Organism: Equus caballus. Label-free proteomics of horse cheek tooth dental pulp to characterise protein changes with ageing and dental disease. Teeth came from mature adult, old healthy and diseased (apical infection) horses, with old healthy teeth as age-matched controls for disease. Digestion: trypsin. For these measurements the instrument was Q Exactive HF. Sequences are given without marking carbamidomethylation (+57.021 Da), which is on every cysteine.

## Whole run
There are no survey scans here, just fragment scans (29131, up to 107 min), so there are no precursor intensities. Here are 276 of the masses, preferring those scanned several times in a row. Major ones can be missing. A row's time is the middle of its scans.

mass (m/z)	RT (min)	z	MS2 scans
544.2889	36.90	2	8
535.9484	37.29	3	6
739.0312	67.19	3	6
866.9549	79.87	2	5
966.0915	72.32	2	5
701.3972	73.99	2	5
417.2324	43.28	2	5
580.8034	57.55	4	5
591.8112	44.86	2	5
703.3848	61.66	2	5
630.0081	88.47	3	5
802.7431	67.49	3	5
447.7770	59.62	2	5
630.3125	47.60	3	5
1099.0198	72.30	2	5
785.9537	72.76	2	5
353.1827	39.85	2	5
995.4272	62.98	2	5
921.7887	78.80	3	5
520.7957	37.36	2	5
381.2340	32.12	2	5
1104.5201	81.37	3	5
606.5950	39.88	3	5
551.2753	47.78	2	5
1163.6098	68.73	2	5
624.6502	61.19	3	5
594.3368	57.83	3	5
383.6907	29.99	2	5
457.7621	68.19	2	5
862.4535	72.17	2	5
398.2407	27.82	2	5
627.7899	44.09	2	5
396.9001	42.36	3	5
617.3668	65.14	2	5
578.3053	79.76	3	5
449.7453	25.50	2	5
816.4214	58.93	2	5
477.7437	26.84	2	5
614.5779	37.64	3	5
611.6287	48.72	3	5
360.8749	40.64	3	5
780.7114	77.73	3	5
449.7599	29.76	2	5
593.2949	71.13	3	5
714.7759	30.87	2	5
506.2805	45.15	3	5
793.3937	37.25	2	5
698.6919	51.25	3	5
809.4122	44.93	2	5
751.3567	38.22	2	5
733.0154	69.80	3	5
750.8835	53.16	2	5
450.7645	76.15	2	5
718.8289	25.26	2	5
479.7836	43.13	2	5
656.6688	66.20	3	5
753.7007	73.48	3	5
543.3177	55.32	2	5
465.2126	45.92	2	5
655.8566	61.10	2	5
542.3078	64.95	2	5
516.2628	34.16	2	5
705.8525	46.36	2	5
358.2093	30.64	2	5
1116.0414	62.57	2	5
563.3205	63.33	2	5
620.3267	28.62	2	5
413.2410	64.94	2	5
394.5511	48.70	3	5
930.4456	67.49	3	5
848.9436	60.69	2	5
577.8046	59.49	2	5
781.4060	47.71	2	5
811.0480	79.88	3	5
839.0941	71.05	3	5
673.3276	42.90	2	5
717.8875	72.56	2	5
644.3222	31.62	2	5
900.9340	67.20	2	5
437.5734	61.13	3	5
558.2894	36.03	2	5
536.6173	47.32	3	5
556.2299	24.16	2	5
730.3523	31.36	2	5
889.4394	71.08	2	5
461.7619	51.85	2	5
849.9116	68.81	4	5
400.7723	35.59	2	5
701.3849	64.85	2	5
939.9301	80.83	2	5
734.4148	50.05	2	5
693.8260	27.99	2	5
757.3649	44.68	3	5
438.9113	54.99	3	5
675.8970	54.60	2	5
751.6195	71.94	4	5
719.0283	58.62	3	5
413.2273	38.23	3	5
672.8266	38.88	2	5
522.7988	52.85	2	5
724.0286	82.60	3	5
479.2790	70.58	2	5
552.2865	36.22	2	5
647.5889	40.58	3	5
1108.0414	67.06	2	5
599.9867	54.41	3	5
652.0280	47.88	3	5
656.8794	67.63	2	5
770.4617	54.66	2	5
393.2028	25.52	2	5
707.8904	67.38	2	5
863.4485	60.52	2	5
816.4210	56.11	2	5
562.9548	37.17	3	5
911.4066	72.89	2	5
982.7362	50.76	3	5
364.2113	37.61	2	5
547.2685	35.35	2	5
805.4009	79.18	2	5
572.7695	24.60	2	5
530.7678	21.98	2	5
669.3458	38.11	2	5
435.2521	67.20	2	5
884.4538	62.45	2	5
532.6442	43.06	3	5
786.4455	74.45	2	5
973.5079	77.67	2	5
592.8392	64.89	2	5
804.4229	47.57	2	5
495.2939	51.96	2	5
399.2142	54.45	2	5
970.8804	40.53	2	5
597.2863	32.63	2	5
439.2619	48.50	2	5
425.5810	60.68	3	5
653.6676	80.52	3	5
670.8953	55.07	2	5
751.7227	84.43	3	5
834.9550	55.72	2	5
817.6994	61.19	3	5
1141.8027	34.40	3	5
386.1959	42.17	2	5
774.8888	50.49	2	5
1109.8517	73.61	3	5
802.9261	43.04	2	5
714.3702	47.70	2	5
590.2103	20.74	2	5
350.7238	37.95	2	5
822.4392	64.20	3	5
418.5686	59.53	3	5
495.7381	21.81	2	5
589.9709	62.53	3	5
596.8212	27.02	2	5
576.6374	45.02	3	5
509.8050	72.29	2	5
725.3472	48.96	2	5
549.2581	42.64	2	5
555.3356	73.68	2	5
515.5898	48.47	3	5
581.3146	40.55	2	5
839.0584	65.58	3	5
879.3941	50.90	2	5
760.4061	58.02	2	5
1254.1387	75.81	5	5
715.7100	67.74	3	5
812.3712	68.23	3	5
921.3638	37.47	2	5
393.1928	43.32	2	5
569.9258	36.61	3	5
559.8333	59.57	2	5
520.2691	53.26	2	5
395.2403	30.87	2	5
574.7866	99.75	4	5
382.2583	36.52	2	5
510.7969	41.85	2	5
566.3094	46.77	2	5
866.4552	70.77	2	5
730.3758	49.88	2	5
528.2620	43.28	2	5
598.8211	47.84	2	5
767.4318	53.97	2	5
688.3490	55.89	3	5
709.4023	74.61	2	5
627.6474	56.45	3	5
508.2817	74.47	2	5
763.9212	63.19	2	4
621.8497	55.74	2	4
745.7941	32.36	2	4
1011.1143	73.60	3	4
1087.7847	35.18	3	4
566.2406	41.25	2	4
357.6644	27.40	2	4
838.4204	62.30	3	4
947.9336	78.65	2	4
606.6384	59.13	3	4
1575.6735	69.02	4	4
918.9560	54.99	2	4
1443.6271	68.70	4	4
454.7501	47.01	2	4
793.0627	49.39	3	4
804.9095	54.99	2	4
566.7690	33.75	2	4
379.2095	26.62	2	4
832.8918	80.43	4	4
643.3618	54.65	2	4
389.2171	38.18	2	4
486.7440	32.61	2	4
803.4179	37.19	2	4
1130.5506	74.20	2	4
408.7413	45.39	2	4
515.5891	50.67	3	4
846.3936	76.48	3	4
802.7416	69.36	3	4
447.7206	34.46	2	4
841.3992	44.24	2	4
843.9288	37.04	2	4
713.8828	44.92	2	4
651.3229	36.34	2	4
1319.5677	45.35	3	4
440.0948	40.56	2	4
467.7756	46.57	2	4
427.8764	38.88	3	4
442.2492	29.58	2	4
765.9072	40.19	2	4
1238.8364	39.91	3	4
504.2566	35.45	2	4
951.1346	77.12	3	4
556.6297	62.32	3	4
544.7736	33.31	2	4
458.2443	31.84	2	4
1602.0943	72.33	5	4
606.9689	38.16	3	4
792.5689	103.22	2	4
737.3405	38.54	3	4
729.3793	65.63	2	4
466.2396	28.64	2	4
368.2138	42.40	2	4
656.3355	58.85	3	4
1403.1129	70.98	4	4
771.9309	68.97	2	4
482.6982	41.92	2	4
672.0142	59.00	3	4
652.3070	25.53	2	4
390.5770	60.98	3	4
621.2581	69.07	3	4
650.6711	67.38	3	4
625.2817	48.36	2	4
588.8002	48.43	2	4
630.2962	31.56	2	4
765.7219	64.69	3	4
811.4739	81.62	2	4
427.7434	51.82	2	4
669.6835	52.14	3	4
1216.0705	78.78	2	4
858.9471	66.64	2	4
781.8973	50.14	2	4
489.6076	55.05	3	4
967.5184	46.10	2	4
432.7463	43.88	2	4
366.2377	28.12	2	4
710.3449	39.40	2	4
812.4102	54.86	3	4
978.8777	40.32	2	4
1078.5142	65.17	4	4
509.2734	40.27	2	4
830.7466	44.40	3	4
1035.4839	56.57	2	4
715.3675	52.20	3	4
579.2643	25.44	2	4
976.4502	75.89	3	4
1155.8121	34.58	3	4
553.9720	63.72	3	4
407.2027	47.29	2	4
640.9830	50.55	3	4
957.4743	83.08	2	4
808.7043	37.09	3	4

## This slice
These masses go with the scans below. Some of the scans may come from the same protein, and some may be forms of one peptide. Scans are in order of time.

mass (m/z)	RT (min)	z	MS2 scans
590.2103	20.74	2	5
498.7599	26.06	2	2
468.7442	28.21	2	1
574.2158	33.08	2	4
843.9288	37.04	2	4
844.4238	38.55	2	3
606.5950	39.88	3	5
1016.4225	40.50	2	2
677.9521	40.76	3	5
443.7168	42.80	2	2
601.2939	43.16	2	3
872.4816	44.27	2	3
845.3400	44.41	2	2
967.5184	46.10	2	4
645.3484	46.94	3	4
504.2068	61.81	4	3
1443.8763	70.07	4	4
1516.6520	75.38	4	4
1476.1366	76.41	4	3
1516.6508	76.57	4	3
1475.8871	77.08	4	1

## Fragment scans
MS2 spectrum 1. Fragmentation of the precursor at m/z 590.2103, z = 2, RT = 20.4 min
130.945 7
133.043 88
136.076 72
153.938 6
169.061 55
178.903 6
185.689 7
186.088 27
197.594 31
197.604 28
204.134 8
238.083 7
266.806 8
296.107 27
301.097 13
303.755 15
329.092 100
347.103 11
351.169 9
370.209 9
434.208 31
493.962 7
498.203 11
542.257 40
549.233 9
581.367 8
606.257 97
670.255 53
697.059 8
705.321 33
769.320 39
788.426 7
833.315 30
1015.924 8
Matched peaks:
y2 204.134
y3 351.169
y4 498.203
y6 670.255
y7 833.315
b3 347.103
y4-CH4SO 434.208
y5-CH4SO 549.233
y6-CH4SO 606.257
y7-CH4SO 769.320
b2-H2O 169.061
b3-H2O 329.092
imm. C(cam) 133.043
imm. Y 136.076
Best match: EGCYGDM[Oxidation]M[Oxidation]GK (0.99)
From: Versican core protein (VCAN, A0A5F5PVK6)

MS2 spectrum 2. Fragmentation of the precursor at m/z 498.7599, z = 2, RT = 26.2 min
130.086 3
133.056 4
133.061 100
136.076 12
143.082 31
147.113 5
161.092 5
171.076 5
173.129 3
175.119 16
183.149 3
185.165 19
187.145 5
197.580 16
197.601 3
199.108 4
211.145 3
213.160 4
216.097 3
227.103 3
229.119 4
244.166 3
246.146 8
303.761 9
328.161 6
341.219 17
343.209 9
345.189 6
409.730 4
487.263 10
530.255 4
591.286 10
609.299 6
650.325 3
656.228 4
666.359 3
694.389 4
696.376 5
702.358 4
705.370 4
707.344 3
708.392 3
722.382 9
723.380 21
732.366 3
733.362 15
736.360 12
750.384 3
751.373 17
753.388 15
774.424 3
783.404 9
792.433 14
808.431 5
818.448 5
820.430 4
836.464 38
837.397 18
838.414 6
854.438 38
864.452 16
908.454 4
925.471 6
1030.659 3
Matched peaks:
y1 133.061
y2 246.146
y5 666.359
y6 753.388
y7 854.438
y8 925.471
b2 143.082
b5 487.263
b6 650.325
b7 751.373
b8 864.452
y2-NH3 229.119
y6-NH3 736.360
y8-NH3 908.454
b7-H2O 733.362
a7 723.380
a8 836.464
internal TSR 345.189
imm. Y 136.076
Best match: AATSRYTLN (0.99)
From: Versican core protein (VCAN, A0A5F5PVK6)

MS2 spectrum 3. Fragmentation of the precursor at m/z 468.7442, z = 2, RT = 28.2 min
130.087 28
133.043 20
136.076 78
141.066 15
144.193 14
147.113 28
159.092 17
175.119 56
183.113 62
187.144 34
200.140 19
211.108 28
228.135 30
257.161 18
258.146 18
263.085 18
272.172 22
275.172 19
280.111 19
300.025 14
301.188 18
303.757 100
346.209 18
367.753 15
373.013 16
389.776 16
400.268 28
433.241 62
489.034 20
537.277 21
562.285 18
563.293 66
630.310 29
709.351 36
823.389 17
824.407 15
Matched peaks:
y1 147.113
y2 275.172
y3 346.209
y4 433.241
y5 562.285
y6 709.351
y7 823.389
b2 228.135
y1-NH3 130.087
y2-H2O 257.161
y2-NH3 258.146
b2-NH3 211.108
a2 200.140
Best match: LNFESAQK (0.99)
From: Versican core protein (VCAN, A0A5F5PVK6)

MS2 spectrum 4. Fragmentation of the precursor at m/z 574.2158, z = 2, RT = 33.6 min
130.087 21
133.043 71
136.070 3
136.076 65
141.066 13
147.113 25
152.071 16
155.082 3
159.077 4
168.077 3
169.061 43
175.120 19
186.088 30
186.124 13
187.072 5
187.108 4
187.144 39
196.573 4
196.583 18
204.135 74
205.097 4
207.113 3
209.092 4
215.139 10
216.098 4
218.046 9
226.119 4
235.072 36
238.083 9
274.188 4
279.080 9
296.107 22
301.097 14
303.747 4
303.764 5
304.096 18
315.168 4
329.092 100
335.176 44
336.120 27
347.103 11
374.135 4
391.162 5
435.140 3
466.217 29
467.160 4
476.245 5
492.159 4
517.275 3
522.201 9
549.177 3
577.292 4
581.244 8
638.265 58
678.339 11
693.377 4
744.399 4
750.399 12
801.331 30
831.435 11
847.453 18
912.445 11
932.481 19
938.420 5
Relative to scan 1, the neutral mass is about 31.99 Da lighter. The peaks in common include that scan's b3 and y2. Moved by the same mass: that scan's y4 to 466.217, y6 to 638.265, y7 to 801.331.
Matched peaks:
y1 147.113
y2 204.135
y3 335.176
y4 466.217
y5 581.244
y6 638.265
y7 801.331
b2 187.072
b3 347.103
y1-NH3 130.087
y2-H2O 186.124
y2-NH3 187.108
b2-H2O 169.061
b3-H2O 329.092
b4-H2O 492.159
b5-H2O 549.177
a2 159.077
internal GDM 304.096
internal YGD 336.120
internal GDMM 435.140
internal YGDM 467.160
imm. C(cam) 133.043
imm. Y 136.076
Best match: EGCYGDMMGK (0.99)
From: Versican core protein (VCAN, A0A5F5PVK6)

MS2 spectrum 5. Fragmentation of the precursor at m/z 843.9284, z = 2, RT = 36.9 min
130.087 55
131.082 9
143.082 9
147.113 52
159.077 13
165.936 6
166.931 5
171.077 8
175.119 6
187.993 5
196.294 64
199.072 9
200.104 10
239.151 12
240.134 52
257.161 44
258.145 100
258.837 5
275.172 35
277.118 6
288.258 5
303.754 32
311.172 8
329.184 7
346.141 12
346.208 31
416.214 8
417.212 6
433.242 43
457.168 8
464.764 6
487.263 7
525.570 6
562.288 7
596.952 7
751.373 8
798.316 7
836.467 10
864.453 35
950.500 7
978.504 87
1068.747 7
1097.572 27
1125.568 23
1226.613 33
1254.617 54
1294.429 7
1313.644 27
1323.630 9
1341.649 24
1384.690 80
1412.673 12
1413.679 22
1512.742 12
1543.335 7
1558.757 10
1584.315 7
Relative to scan 2, the neutral mass is about 690.34 Da heavier. The peaks in common include that scan's b2, b5, b7 and b8.
Matched peaks:
y1 147.113
y2 275.172
y3 346.208
y4 433.242
y5 562.288
b2 143.082
b5 487.263
b7 751.373
b8 864.453
b9 978.504
b10 1125.568
b11 1254.617
b12 1341.649
b13 1412.673
y1-NH3 130.087
y2-H2O 257.161
y2-NH3 258.145
y3-NH3 329.184
y4-NH3 416.214
b12-H2O 1323.630
a8 836.467
a9 950.500
a10 1097.572
a11 1226.613
a12 1313.644
a13 1384.690
internal SA-CO 131.082
internal SA 159.077
internal AQ 200.104
internal FE 277.118
Best match: AATSRYTLNFESAQK (0.99)
From: Versican core protein (VCAN, A0A5F5PVK6)

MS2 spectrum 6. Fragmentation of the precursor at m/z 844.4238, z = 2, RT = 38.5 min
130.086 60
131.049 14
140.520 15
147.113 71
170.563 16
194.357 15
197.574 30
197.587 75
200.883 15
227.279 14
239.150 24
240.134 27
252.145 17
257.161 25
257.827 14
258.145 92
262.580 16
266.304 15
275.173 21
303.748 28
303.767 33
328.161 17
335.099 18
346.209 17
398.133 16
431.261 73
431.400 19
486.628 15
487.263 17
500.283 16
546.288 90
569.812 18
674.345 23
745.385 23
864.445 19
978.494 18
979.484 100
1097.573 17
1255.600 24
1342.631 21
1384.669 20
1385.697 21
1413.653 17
Relative to scan 5, the neutral mass is about 0.99 Da heavier. Shared peaks include that scan's b5, y1, y2 and y3. Shifted by that mass: that scan's b9 to 979.484, b11 to 1255.600, b12 to 1342.631, b13 to 1413.653.
Matched peaks:
y1 147.113
y2 275.173
y3 346.209
b5 487.263
b9 979.484
b11 1255.600
b12 1342.631
b13 1413.653
y1-NH3 130.086
y2-H2O 257.161
y2-NH3 258.145
Best match: AATSRYTLN[Deamidated]FESAQK (0.95)
From: Versican core protein (VCAN, A0A5F5PVK6)

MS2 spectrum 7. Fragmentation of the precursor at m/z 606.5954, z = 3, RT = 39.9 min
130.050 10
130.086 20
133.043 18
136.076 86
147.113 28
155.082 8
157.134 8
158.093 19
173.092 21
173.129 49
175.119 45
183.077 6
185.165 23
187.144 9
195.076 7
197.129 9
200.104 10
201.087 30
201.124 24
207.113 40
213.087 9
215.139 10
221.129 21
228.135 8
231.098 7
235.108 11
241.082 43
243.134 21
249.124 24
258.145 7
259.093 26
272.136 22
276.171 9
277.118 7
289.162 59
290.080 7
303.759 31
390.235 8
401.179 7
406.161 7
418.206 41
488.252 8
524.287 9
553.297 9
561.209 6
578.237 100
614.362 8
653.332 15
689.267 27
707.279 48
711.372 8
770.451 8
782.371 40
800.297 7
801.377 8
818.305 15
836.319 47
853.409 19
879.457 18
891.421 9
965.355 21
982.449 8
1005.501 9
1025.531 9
Matched peaks:
y1 175.119
y2 289.162
y3 418.206
y4 578.237
y5 707.279
y6 836.319
y7 965.355
b2 276.171
b4 524.287
b5 653.332
b6 782.371
b7 853.409
b8 982.449
y1-NH3 158.093
y2-NH3 272.136
y3-NH3 401.179
y4-NH3 561.209
y5-H2O 689.267
y6-H2O 818.305
internal EA-CO 173.092
internal EA-H2O 183.077
internal EA 201.087
internal FT-CO 221.129
internal EE-CO 231.098
internal EE-H2O 241.082
internal FT 249.124
internal EE 259.093
internal FE 277.118
internal EC 290.080
internal FEE 406.161
imm. C(cam) 133.043
Best match: KFTFEEAEEECENR (0.99)
From: Versican core protein (VCAN, A0A5F5PVK6)

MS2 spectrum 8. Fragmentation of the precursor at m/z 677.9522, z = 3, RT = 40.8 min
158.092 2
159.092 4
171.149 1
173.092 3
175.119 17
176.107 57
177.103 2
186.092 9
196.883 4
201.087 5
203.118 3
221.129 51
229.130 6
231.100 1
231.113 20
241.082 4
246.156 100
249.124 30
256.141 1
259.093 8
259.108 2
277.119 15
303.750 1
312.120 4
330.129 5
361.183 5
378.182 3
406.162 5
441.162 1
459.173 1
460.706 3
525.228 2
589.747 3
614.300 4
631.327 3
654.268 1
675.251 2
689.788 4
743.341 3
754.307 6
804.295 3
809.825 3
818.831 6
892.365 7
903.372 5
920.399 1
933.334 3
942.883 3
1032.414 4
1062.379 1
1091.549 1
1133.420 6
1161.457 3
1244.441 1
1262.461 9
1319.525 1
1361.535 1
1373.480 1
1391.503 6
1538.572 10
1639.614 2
Matched peaks:
y1 175.119
y2 246.156
y3 361.183
y5 631.327
y7 920.399
y7++ 460.706
y9++ 589.747
y11++ 689.788
y12++ 754.307
y13++ 818.831
y14++ 892.365
y15++ 942.883
b2 249.124
y1-NH3 158.092
y2-NH3 229.130
y5-NH3 614.300
y6-NH3 743.341
y7-NH3 903.372
y8-NH3 1032.414
y9-NH3 1161.457
y11-NH3 1361.535
y13-H2O++ 809.825
b2-H2O 231.113
b3-H2O 378.182
a2 221.129
internal EA-CO 173.092
internal EA 201.087
internal EE-CO 231.100
internal EE-H2O 241.082
internal EE 259.093
internal FE-H2O 259.108
internal FE 277.119
internal EEA-H2O 312.120
internal EEA 330.129
internal FEE 406.162
internal EEAE 459.173
Best match: FTFEEAEEECENRDAR (0.99)
From: Versican core protein (VCAN, A0A5F5PVK6)

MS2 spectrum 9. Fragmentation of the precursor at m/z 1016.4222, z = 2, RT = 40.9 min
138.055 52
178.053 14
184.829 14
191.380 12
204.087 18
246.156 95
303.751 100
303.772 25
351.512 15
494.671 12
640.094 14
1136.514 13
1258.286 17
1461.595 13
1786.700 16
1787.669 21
Matched peaks:
y2 246.156
b14 1786.700
Best match: FTFEEAEEECENRDAR (0.60)
From: Versican core protein (VCAN, A0A5F5PVK6), if the peptide is right

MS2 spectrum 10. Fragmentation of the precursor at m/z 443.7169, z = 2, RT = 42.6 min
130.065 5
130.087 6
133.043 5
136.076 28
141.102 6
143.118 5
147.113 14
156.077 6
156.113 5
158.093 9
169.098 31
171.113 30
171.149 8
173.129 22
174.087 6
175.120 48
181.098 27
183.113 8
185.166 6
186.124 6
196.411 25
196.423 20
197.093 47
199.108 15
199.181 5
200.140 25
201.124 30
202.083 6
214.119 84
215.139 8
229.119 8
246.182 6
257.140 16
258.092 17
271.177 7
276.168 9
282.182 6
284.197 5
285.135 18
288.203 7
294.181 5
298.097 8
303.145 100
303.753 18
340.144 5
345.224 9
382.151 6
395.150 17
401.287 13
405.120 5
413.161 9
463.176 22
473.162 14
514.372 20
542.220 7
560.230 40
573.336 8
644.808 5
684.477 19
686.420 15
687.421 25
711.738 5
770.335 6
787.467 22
Matched peaks:
y2 303.145
y3 463.176
y4 560.230
b2 214.119
y2-H2O 285.135
y4-H2O 542.220
y6-NH3 770.335
b2-NH3 197.093
a2 186.124
internal PCH 395.150
imm. C(cam) 133.043
Best match: VNLPCHF (0.95)
From: Versican core protein (VCAN, A0A5F5PVK6)

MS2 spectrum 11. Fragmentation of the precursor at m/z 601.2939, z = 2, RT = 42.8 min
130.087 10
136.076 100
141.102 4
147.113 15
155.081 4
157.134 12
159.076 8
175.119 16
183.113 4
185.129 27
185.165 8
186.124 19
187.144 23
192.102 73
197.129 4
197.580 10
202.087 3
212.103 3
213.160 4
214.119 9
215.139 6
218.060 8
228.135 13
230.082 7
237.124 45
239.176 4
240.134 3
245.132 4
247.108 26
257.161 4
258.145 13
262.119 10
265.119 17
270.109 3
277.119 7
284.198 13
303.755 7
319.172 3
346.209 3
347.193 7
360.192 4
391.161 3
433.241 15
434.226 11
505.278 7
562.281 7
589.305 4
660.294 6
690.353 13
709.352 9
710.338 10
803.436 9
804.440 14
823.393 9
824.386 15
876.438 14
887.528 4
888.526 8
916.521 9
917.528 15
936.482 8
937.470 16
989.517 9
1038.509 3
Relative to scan 3, the neutral mass is about 265.10 Da heavier. The peaks in common include scan 3's y1, y3, y4, y5 and y6.
Matched peaks:
y1 147.113
y3 346.209
y4 433.241
y5 562.281
y6 709.352
y7 824.386
y8 937.470
y9 1038.509
b2 265.119
y1-NH3 130.087
y2-H2O 257.161
y2-NH3 258.145
b2-H2O 247.108
b3-H2O 360.192
a2 237.124
imm. Y 136.076
Best match: YTLN[Deamidated]FESAQK (0.98)
From: Versican core protein (VCAN, A0A5F5PVK6)

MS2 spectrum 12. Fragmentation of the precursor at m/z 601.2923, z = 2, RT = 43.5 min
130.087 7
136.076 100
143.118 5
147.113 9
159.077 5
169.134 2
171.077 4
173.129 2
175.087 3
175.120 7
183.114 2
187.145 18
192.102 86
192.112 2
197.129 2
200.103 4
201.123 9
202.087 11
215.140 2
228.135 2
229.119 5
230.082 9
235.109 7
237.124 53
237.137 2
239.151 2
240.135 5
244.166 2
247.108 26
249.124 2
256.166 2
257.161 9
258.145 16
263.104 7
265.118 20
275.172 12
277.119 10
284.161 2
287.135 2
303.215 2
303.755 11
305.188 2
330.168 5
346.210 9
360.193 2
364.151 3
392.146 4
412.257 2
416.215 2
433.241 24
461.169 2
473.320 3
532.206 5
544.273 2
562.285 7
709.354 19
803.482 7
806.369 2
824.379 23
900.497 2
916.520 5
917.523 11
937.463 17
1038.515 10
Same precursor as scan 11. The peaks in common include that scan's y1, y3, y4, y5, y6, y7, y8 and y9.
Matched peaks:
y1 147.113
y2 275.172
y3 346.210
y4 433.241
y5 562.285
y6 709.354
y7 824.379
y8 937.463
y9 1038.515
b2 265.118
y1-NH3 130.087
y2-H2O 257.161
y2-NH3 258.145
y4-NH3 416.215
y5-H2O 544.273
y7-H2O 806.369
b2-H2O 247.108
b3-H2O 360.193
a2 237.124
internal SA 159.077
internal TL-CO 187.145
internal TL-H2O 197.129
internal AQ 200.103
internal LN[Deamidated]-CO 201.123
internal TL 215.140
internal LN[Deamidated] 229.119
internal N[Deamidated]F-CO 235.109
internal FE-CO 249.124
internal N[Deamidated]F 263.104
internal FE 277.119
internal SAQ 287.135
internal TLN[Deamidated] 330.168
internal FES 364.151
internal N[Deamidated]FE 392.146
imm. Y 136.076
Best match: YTLN[Deamidated]FESAQK (0.99)
From: Versican core protein (VCAN, A0A5F5PVK6)

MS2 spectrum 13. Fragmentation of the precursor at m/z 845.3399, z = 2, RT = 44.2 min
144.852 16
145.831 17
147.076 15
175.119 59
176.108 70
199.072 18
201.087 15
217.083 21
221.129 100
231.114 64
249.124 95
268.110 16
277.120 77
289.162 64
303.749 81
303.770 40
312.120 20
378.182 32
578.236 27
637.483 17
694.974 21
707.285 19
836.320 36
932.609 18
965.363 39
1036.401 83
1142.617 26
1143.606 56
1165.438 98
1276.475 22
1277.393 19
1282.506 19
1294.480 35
Compared with scan 7, this peptide measures about 128.10 Da lighter. Recurring here: scan 7's y1, y2, y4, y5, y6 and y7.
Matched peaks:
y1 175.119
y2 289.162
y4 578.236
y5 707.285
y6 836.320
y7 965.363
y8 1036.401
y9 1165.438
y10 1294.480
b2 249.124
y10-H2O 1276.475
b2-H2O 231.114
b3-H2O 378.182
a2 221.129
internal EA 201.087
internal FE 277.120
Best match: FTFEEAEEECENR (0.99)
From: Versican core protein (VCAN, A0A5F5PVK6)

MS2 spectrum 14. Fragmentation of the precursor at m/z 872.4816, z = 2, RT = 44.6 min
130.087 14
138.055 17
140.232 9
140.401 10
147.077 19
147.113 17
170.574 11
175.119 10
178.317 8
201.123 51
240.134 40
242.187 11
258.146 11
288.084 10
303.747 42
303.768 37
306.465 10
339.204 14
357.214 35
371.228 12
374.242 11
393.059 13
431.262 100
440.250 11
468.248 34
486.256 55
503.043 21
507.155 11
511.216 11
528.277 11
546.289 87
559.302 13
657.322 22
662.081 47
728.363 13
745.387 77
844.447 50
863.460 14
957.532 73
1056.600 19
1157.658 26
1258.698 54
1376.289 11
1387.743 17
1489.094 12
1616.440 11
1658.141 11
Matched peaks:
y1 147.113
y3 374.242
y4 431.262
y5 546.289
y7 745.387
y8 844.447
y9 957.532
y10 1056.600
y11 1157.658
y12 1258.698
y13 1387.743
b3 357.214
b4 486.256
y1-NH3 130.087
y2-H2O 242.187
y6-NH3 657.322
y7-NH3 728.363
b3-H2O 339.204
b4-H2O 468.248
a2 201.123
internal KE-H2O 240.134
internal KE 258.146
internal LKE 371.228
Best match: DLKETTVLVAQN[Deamidated]GNIK (0.99)
From: Versican core protein (VCAN, A0A5F5PVK6)

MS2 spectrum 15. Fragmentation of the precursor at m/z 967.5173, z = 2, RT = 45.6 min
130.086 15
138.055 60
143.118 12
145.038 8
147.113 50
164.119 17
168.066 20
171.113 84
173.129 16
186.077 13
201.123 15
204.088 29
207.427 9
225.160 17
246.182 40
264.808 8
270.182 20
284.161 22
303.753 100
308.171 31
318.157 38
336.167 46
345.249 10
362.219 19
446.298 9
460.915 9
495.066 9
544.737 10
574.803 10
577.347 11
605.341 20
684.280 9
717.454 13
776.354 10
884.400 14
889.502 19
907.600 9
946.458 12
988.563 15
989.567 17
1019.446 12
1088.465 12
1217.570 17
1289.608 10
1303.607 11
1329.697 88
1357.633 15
Matched peaks:
y1 147.113
y2 246.182
y3 345.249
y4 446.298
y7 717.454
y9 889.502
y10 988.563
y13 1329.697
b2 171.113
b3 270.182
b6 605.341
b9 946.458
b12 1217.570
y1-NH3 130.086
b14-H2O 1357.633
a2 143.118
a6 577.347
internal SL-CO 173.129
internal SL 201.123
internal PTH-H2O 318.157
internal PTH 336.167
y10 13C 989.567
Best match: VAVPTHPEDVGDASLTVVK (0.99)
From: Versican core protein (VCAN, A0A5F5PVK6)

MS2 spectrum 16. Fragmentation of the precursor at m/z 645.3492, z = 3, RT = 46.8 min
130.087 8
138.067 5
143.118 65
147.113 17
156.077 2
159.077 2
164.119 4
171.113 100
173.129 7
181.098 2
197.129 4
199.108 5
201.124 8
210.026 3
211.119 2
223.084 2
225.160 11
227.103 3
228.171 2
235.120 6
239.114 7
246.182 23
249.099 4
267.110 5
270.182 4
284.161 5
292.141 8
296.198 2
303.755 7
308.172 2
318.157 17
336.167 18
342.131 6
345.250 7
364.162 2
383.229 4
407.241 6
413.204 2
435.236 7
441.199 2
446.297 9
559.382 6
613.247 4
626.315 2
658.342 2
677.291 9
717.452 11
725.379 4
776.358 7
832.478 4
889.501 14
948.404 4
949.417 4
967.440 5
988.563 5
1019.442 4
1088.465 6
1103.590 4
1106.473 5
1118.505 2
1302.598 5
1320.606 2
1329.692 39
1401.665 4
The same neutral mass as scan 15, at another charge. Recurring here: that scan's y1, y2, y3, y4, y7, y9, y10 and y13.
Matched peaks:
y1 147.113
y2 246.182
y3 345.250
y3++ 173.129
y4 446.297
y5 559.382
y7 717.452
y8 832.478
y9 889.501
y10 988.563
y11 1103.590
y13 1329.692
b2 171.113
b3 270.182
y1-NH3 130.087
y2-H2O 228.171
a2 143.118
internal AS 159.077
internal PT-H2O 181.098
internal VP 197.129
internal PT 199.108
internal SL 201.124
internal TH-CO 211.119
internal PE 227.103
internal HP 235.120
internal TH 239.114
internal PTH-H2O 318.157
internal PTH 336.167
internal PED 342.131
internal HPE 364.162
internal VPTH 435.236
internal PEDV 441.199
internal PEDVGD 613.247
internal PTHPED 677.291
Best match: VAVPTHPEDVGDASLTVVK (0.99)
From: Versican core protein (VCAN, A0A5F5PVK6)

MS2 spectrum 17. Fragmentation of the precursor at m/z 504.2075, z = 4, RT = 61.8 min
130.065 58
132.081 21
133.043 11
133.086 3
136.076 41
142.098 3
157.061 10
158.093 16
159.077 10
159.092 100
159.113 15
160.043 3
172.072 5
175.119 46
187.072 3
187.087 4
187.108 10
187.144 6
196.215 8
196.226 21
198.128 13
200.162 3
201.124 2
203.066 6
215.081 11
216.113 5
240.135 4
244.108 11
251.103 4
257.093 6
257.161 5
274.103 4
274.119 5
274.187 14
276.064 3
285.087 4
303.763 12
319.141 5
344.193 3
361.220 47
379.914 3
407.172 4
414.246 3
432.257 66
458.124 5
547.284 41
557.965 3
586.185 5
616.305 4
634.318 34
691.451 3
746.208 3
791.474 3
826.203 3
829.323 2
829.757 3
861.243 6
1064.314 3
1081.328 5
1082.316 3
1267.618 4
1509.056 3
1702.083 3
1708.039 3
Matched peaks:
y1 175.119
y2 274.187
y3 361.220
y4 432.257
y5 547.284
y6 634.318
b2 172.072
b3 319.141
b4 458.124
b5 586.185
b7 861.243
b9 1081.328
y1-NH3 158.093
y2-NH3 257.161
y3-NH3 344.193
y4-H2O 414.246
y6-H2O 616.305
internal AS 159.077
internal SV-CO 159.113
internal DA 187.072
internal SV 187.108
internal LS 201.124
internal SD 203.066
internal GW-CO 216.113
internal GW 244.108
internal SDA 274.103
internal CD 276.064
internal YGW 407.172
imm. C(cam) 133.043
imm. Y 136.076
imm. W 159.092
Best match: NGFDQCDYGWLSDASVR, carrying an aluminium ion in place of three protons (+23.958 Da) at an undetermined site (0.90)
From: Versican core protein (VCAN, A0A5F5PVK6)

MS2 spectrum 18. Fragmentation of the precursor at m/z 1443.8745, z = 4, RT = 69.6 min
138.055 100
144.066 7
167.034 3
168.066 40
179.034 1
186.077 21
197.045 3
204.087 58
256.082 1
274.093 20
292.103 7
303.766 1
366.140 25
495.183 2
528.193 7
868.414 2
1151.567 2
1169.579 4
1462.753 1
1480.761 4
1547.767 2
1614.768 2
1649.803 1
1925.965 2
Matched peaks: no assignments
Best match: unknown

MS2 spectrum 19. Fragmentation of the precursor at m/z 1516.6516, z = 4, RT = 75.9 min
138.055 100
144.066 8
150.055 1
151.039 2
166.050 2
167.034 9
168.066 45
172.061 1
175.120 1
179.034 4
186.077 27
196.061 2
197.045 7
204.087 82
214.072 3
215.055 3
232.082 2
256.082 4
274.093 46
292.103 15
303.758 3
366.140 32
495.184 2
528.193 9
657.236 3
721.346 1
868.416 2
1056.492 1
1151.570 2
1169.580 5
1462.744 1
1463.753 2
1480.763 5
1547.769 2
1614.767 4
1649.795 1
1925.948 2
Matched peaks: no assignments
Best match: no confident match

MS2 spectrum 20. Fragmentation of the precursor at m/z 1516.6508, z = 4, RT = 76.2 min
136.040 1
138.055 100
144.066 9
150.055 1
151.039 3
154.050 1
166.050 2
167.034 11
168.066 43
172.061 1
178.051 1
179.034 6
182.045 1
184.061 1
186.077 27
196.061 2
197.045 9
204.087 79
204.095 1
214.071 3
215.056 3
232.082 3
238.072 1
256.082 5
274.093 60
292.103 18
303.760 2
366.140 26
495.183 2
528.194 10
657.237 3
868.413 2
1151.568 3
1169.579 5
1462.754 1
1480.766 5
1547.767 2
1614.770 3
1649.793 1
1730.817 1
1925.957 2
Matched peaks: no assignments
Best match: no confident match

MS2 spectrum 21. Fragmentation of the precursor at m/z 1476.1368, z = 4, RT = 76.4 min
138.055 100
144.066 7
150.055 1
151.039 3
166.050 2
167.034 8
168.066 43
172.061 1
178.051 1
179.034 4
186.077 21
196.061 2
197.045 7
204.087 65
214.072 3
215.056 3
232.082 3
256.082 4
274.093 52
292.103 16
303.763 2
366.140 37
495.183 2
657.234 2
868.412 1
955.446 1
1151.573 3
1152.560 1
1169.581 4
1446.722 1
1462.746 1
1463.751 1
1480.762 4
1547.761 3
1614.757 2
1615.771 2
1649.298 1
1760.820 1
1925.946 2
Matched peaks: no assignments
Best match: unidentified

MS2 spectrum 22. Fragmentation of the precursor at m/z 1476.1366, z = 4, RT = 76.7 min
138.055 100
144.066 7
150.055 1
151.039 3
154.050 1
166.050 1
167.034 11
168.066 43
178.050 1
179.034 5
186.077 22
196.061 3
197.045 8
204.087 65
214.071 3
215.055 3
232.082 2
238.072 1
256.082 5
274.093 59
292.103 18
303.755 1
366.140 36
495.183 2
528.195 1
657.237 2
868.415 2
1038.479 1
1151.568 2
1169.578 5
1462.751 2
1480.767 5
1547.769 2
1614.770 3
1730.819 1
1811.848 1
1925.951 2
Matched peaks: no assignments
Best match: none found

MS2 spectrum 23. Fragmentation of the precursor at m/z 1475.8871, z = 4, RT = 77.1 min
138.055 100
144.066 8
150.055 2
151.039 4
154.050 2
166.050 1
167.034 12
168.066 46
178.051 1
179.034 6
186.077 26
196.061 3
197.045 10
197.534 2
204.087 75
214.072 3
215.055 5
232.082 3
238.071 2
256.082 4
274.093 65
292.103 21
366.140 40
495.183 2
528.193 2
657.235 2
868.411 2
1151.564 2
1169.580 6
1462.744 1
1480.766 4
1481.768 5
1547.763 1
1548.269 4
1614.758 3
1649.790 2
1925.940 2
Matched peaks: no assignments
Best match: unassigned

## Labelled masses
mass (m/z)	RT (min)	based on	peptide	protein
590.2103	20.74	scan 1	EGCYGDM[Oxidation]M[Oxidation]GK	VCAN
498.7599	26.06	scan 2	AATSRYTLN	VCAN
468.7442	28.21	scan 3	LNFESAQK	VCAN
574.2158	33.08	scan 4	EGCYGDMMGK	VCAN
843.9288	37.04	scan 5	AATSRYTLNFESAQK	VCAN
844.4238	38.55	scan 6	AATSRYTLN[Deamidated]FESAQK	VCAN
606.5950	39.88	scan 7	KFTFEEAEEECENR	VCAN
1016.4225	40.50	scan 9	FTFEEAEEECENRDAR (uncertain)	VCAN, if the peptide is right
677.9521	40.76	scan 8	FTFEEAEEECENRDAR	VCAN
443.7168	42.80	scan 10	VNLPCHF	VCAN
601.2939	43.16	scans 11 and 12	YTLN[Deamidated]FESAQK	VCAN
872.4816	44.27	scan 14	DLKETTVLVAQN[Deamidated]GNIK	VCAN
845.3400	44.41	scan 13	FTFEEAEEECENR	VCAN
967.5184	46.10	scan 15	VAVPTHPEDVGDASLTVVK	VCAN
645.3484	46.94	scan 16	VAVPTHPEDVGDASLTVVK	VCAN
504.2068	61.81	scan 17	NGFDQCDYGWLSDASVR, carrying an aluminium ion in place of three protons (+23.958 Da) at an undetermined site	VCAN
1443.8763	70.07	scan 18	unknown	-
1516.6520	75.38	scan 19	unknown	-
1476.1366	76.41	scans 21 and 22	unknown	-
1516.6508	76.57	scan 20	unknown	-
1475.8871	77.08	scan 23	unknown	-

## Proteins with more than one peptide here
- Scans 1, 2, 3, 4, 5, 6, 7, 8, 10, 11, 12, 13, 14, 15, 16 and 17: 12 peptides of Versican core protein (VCAN, A0A5F5PVK6). These scans cover residues 40-46, 78-93, 102-120, 157-171, 216-225, 261-277 and 290-306 of its 3400 residues. Scan 9 may belong here too.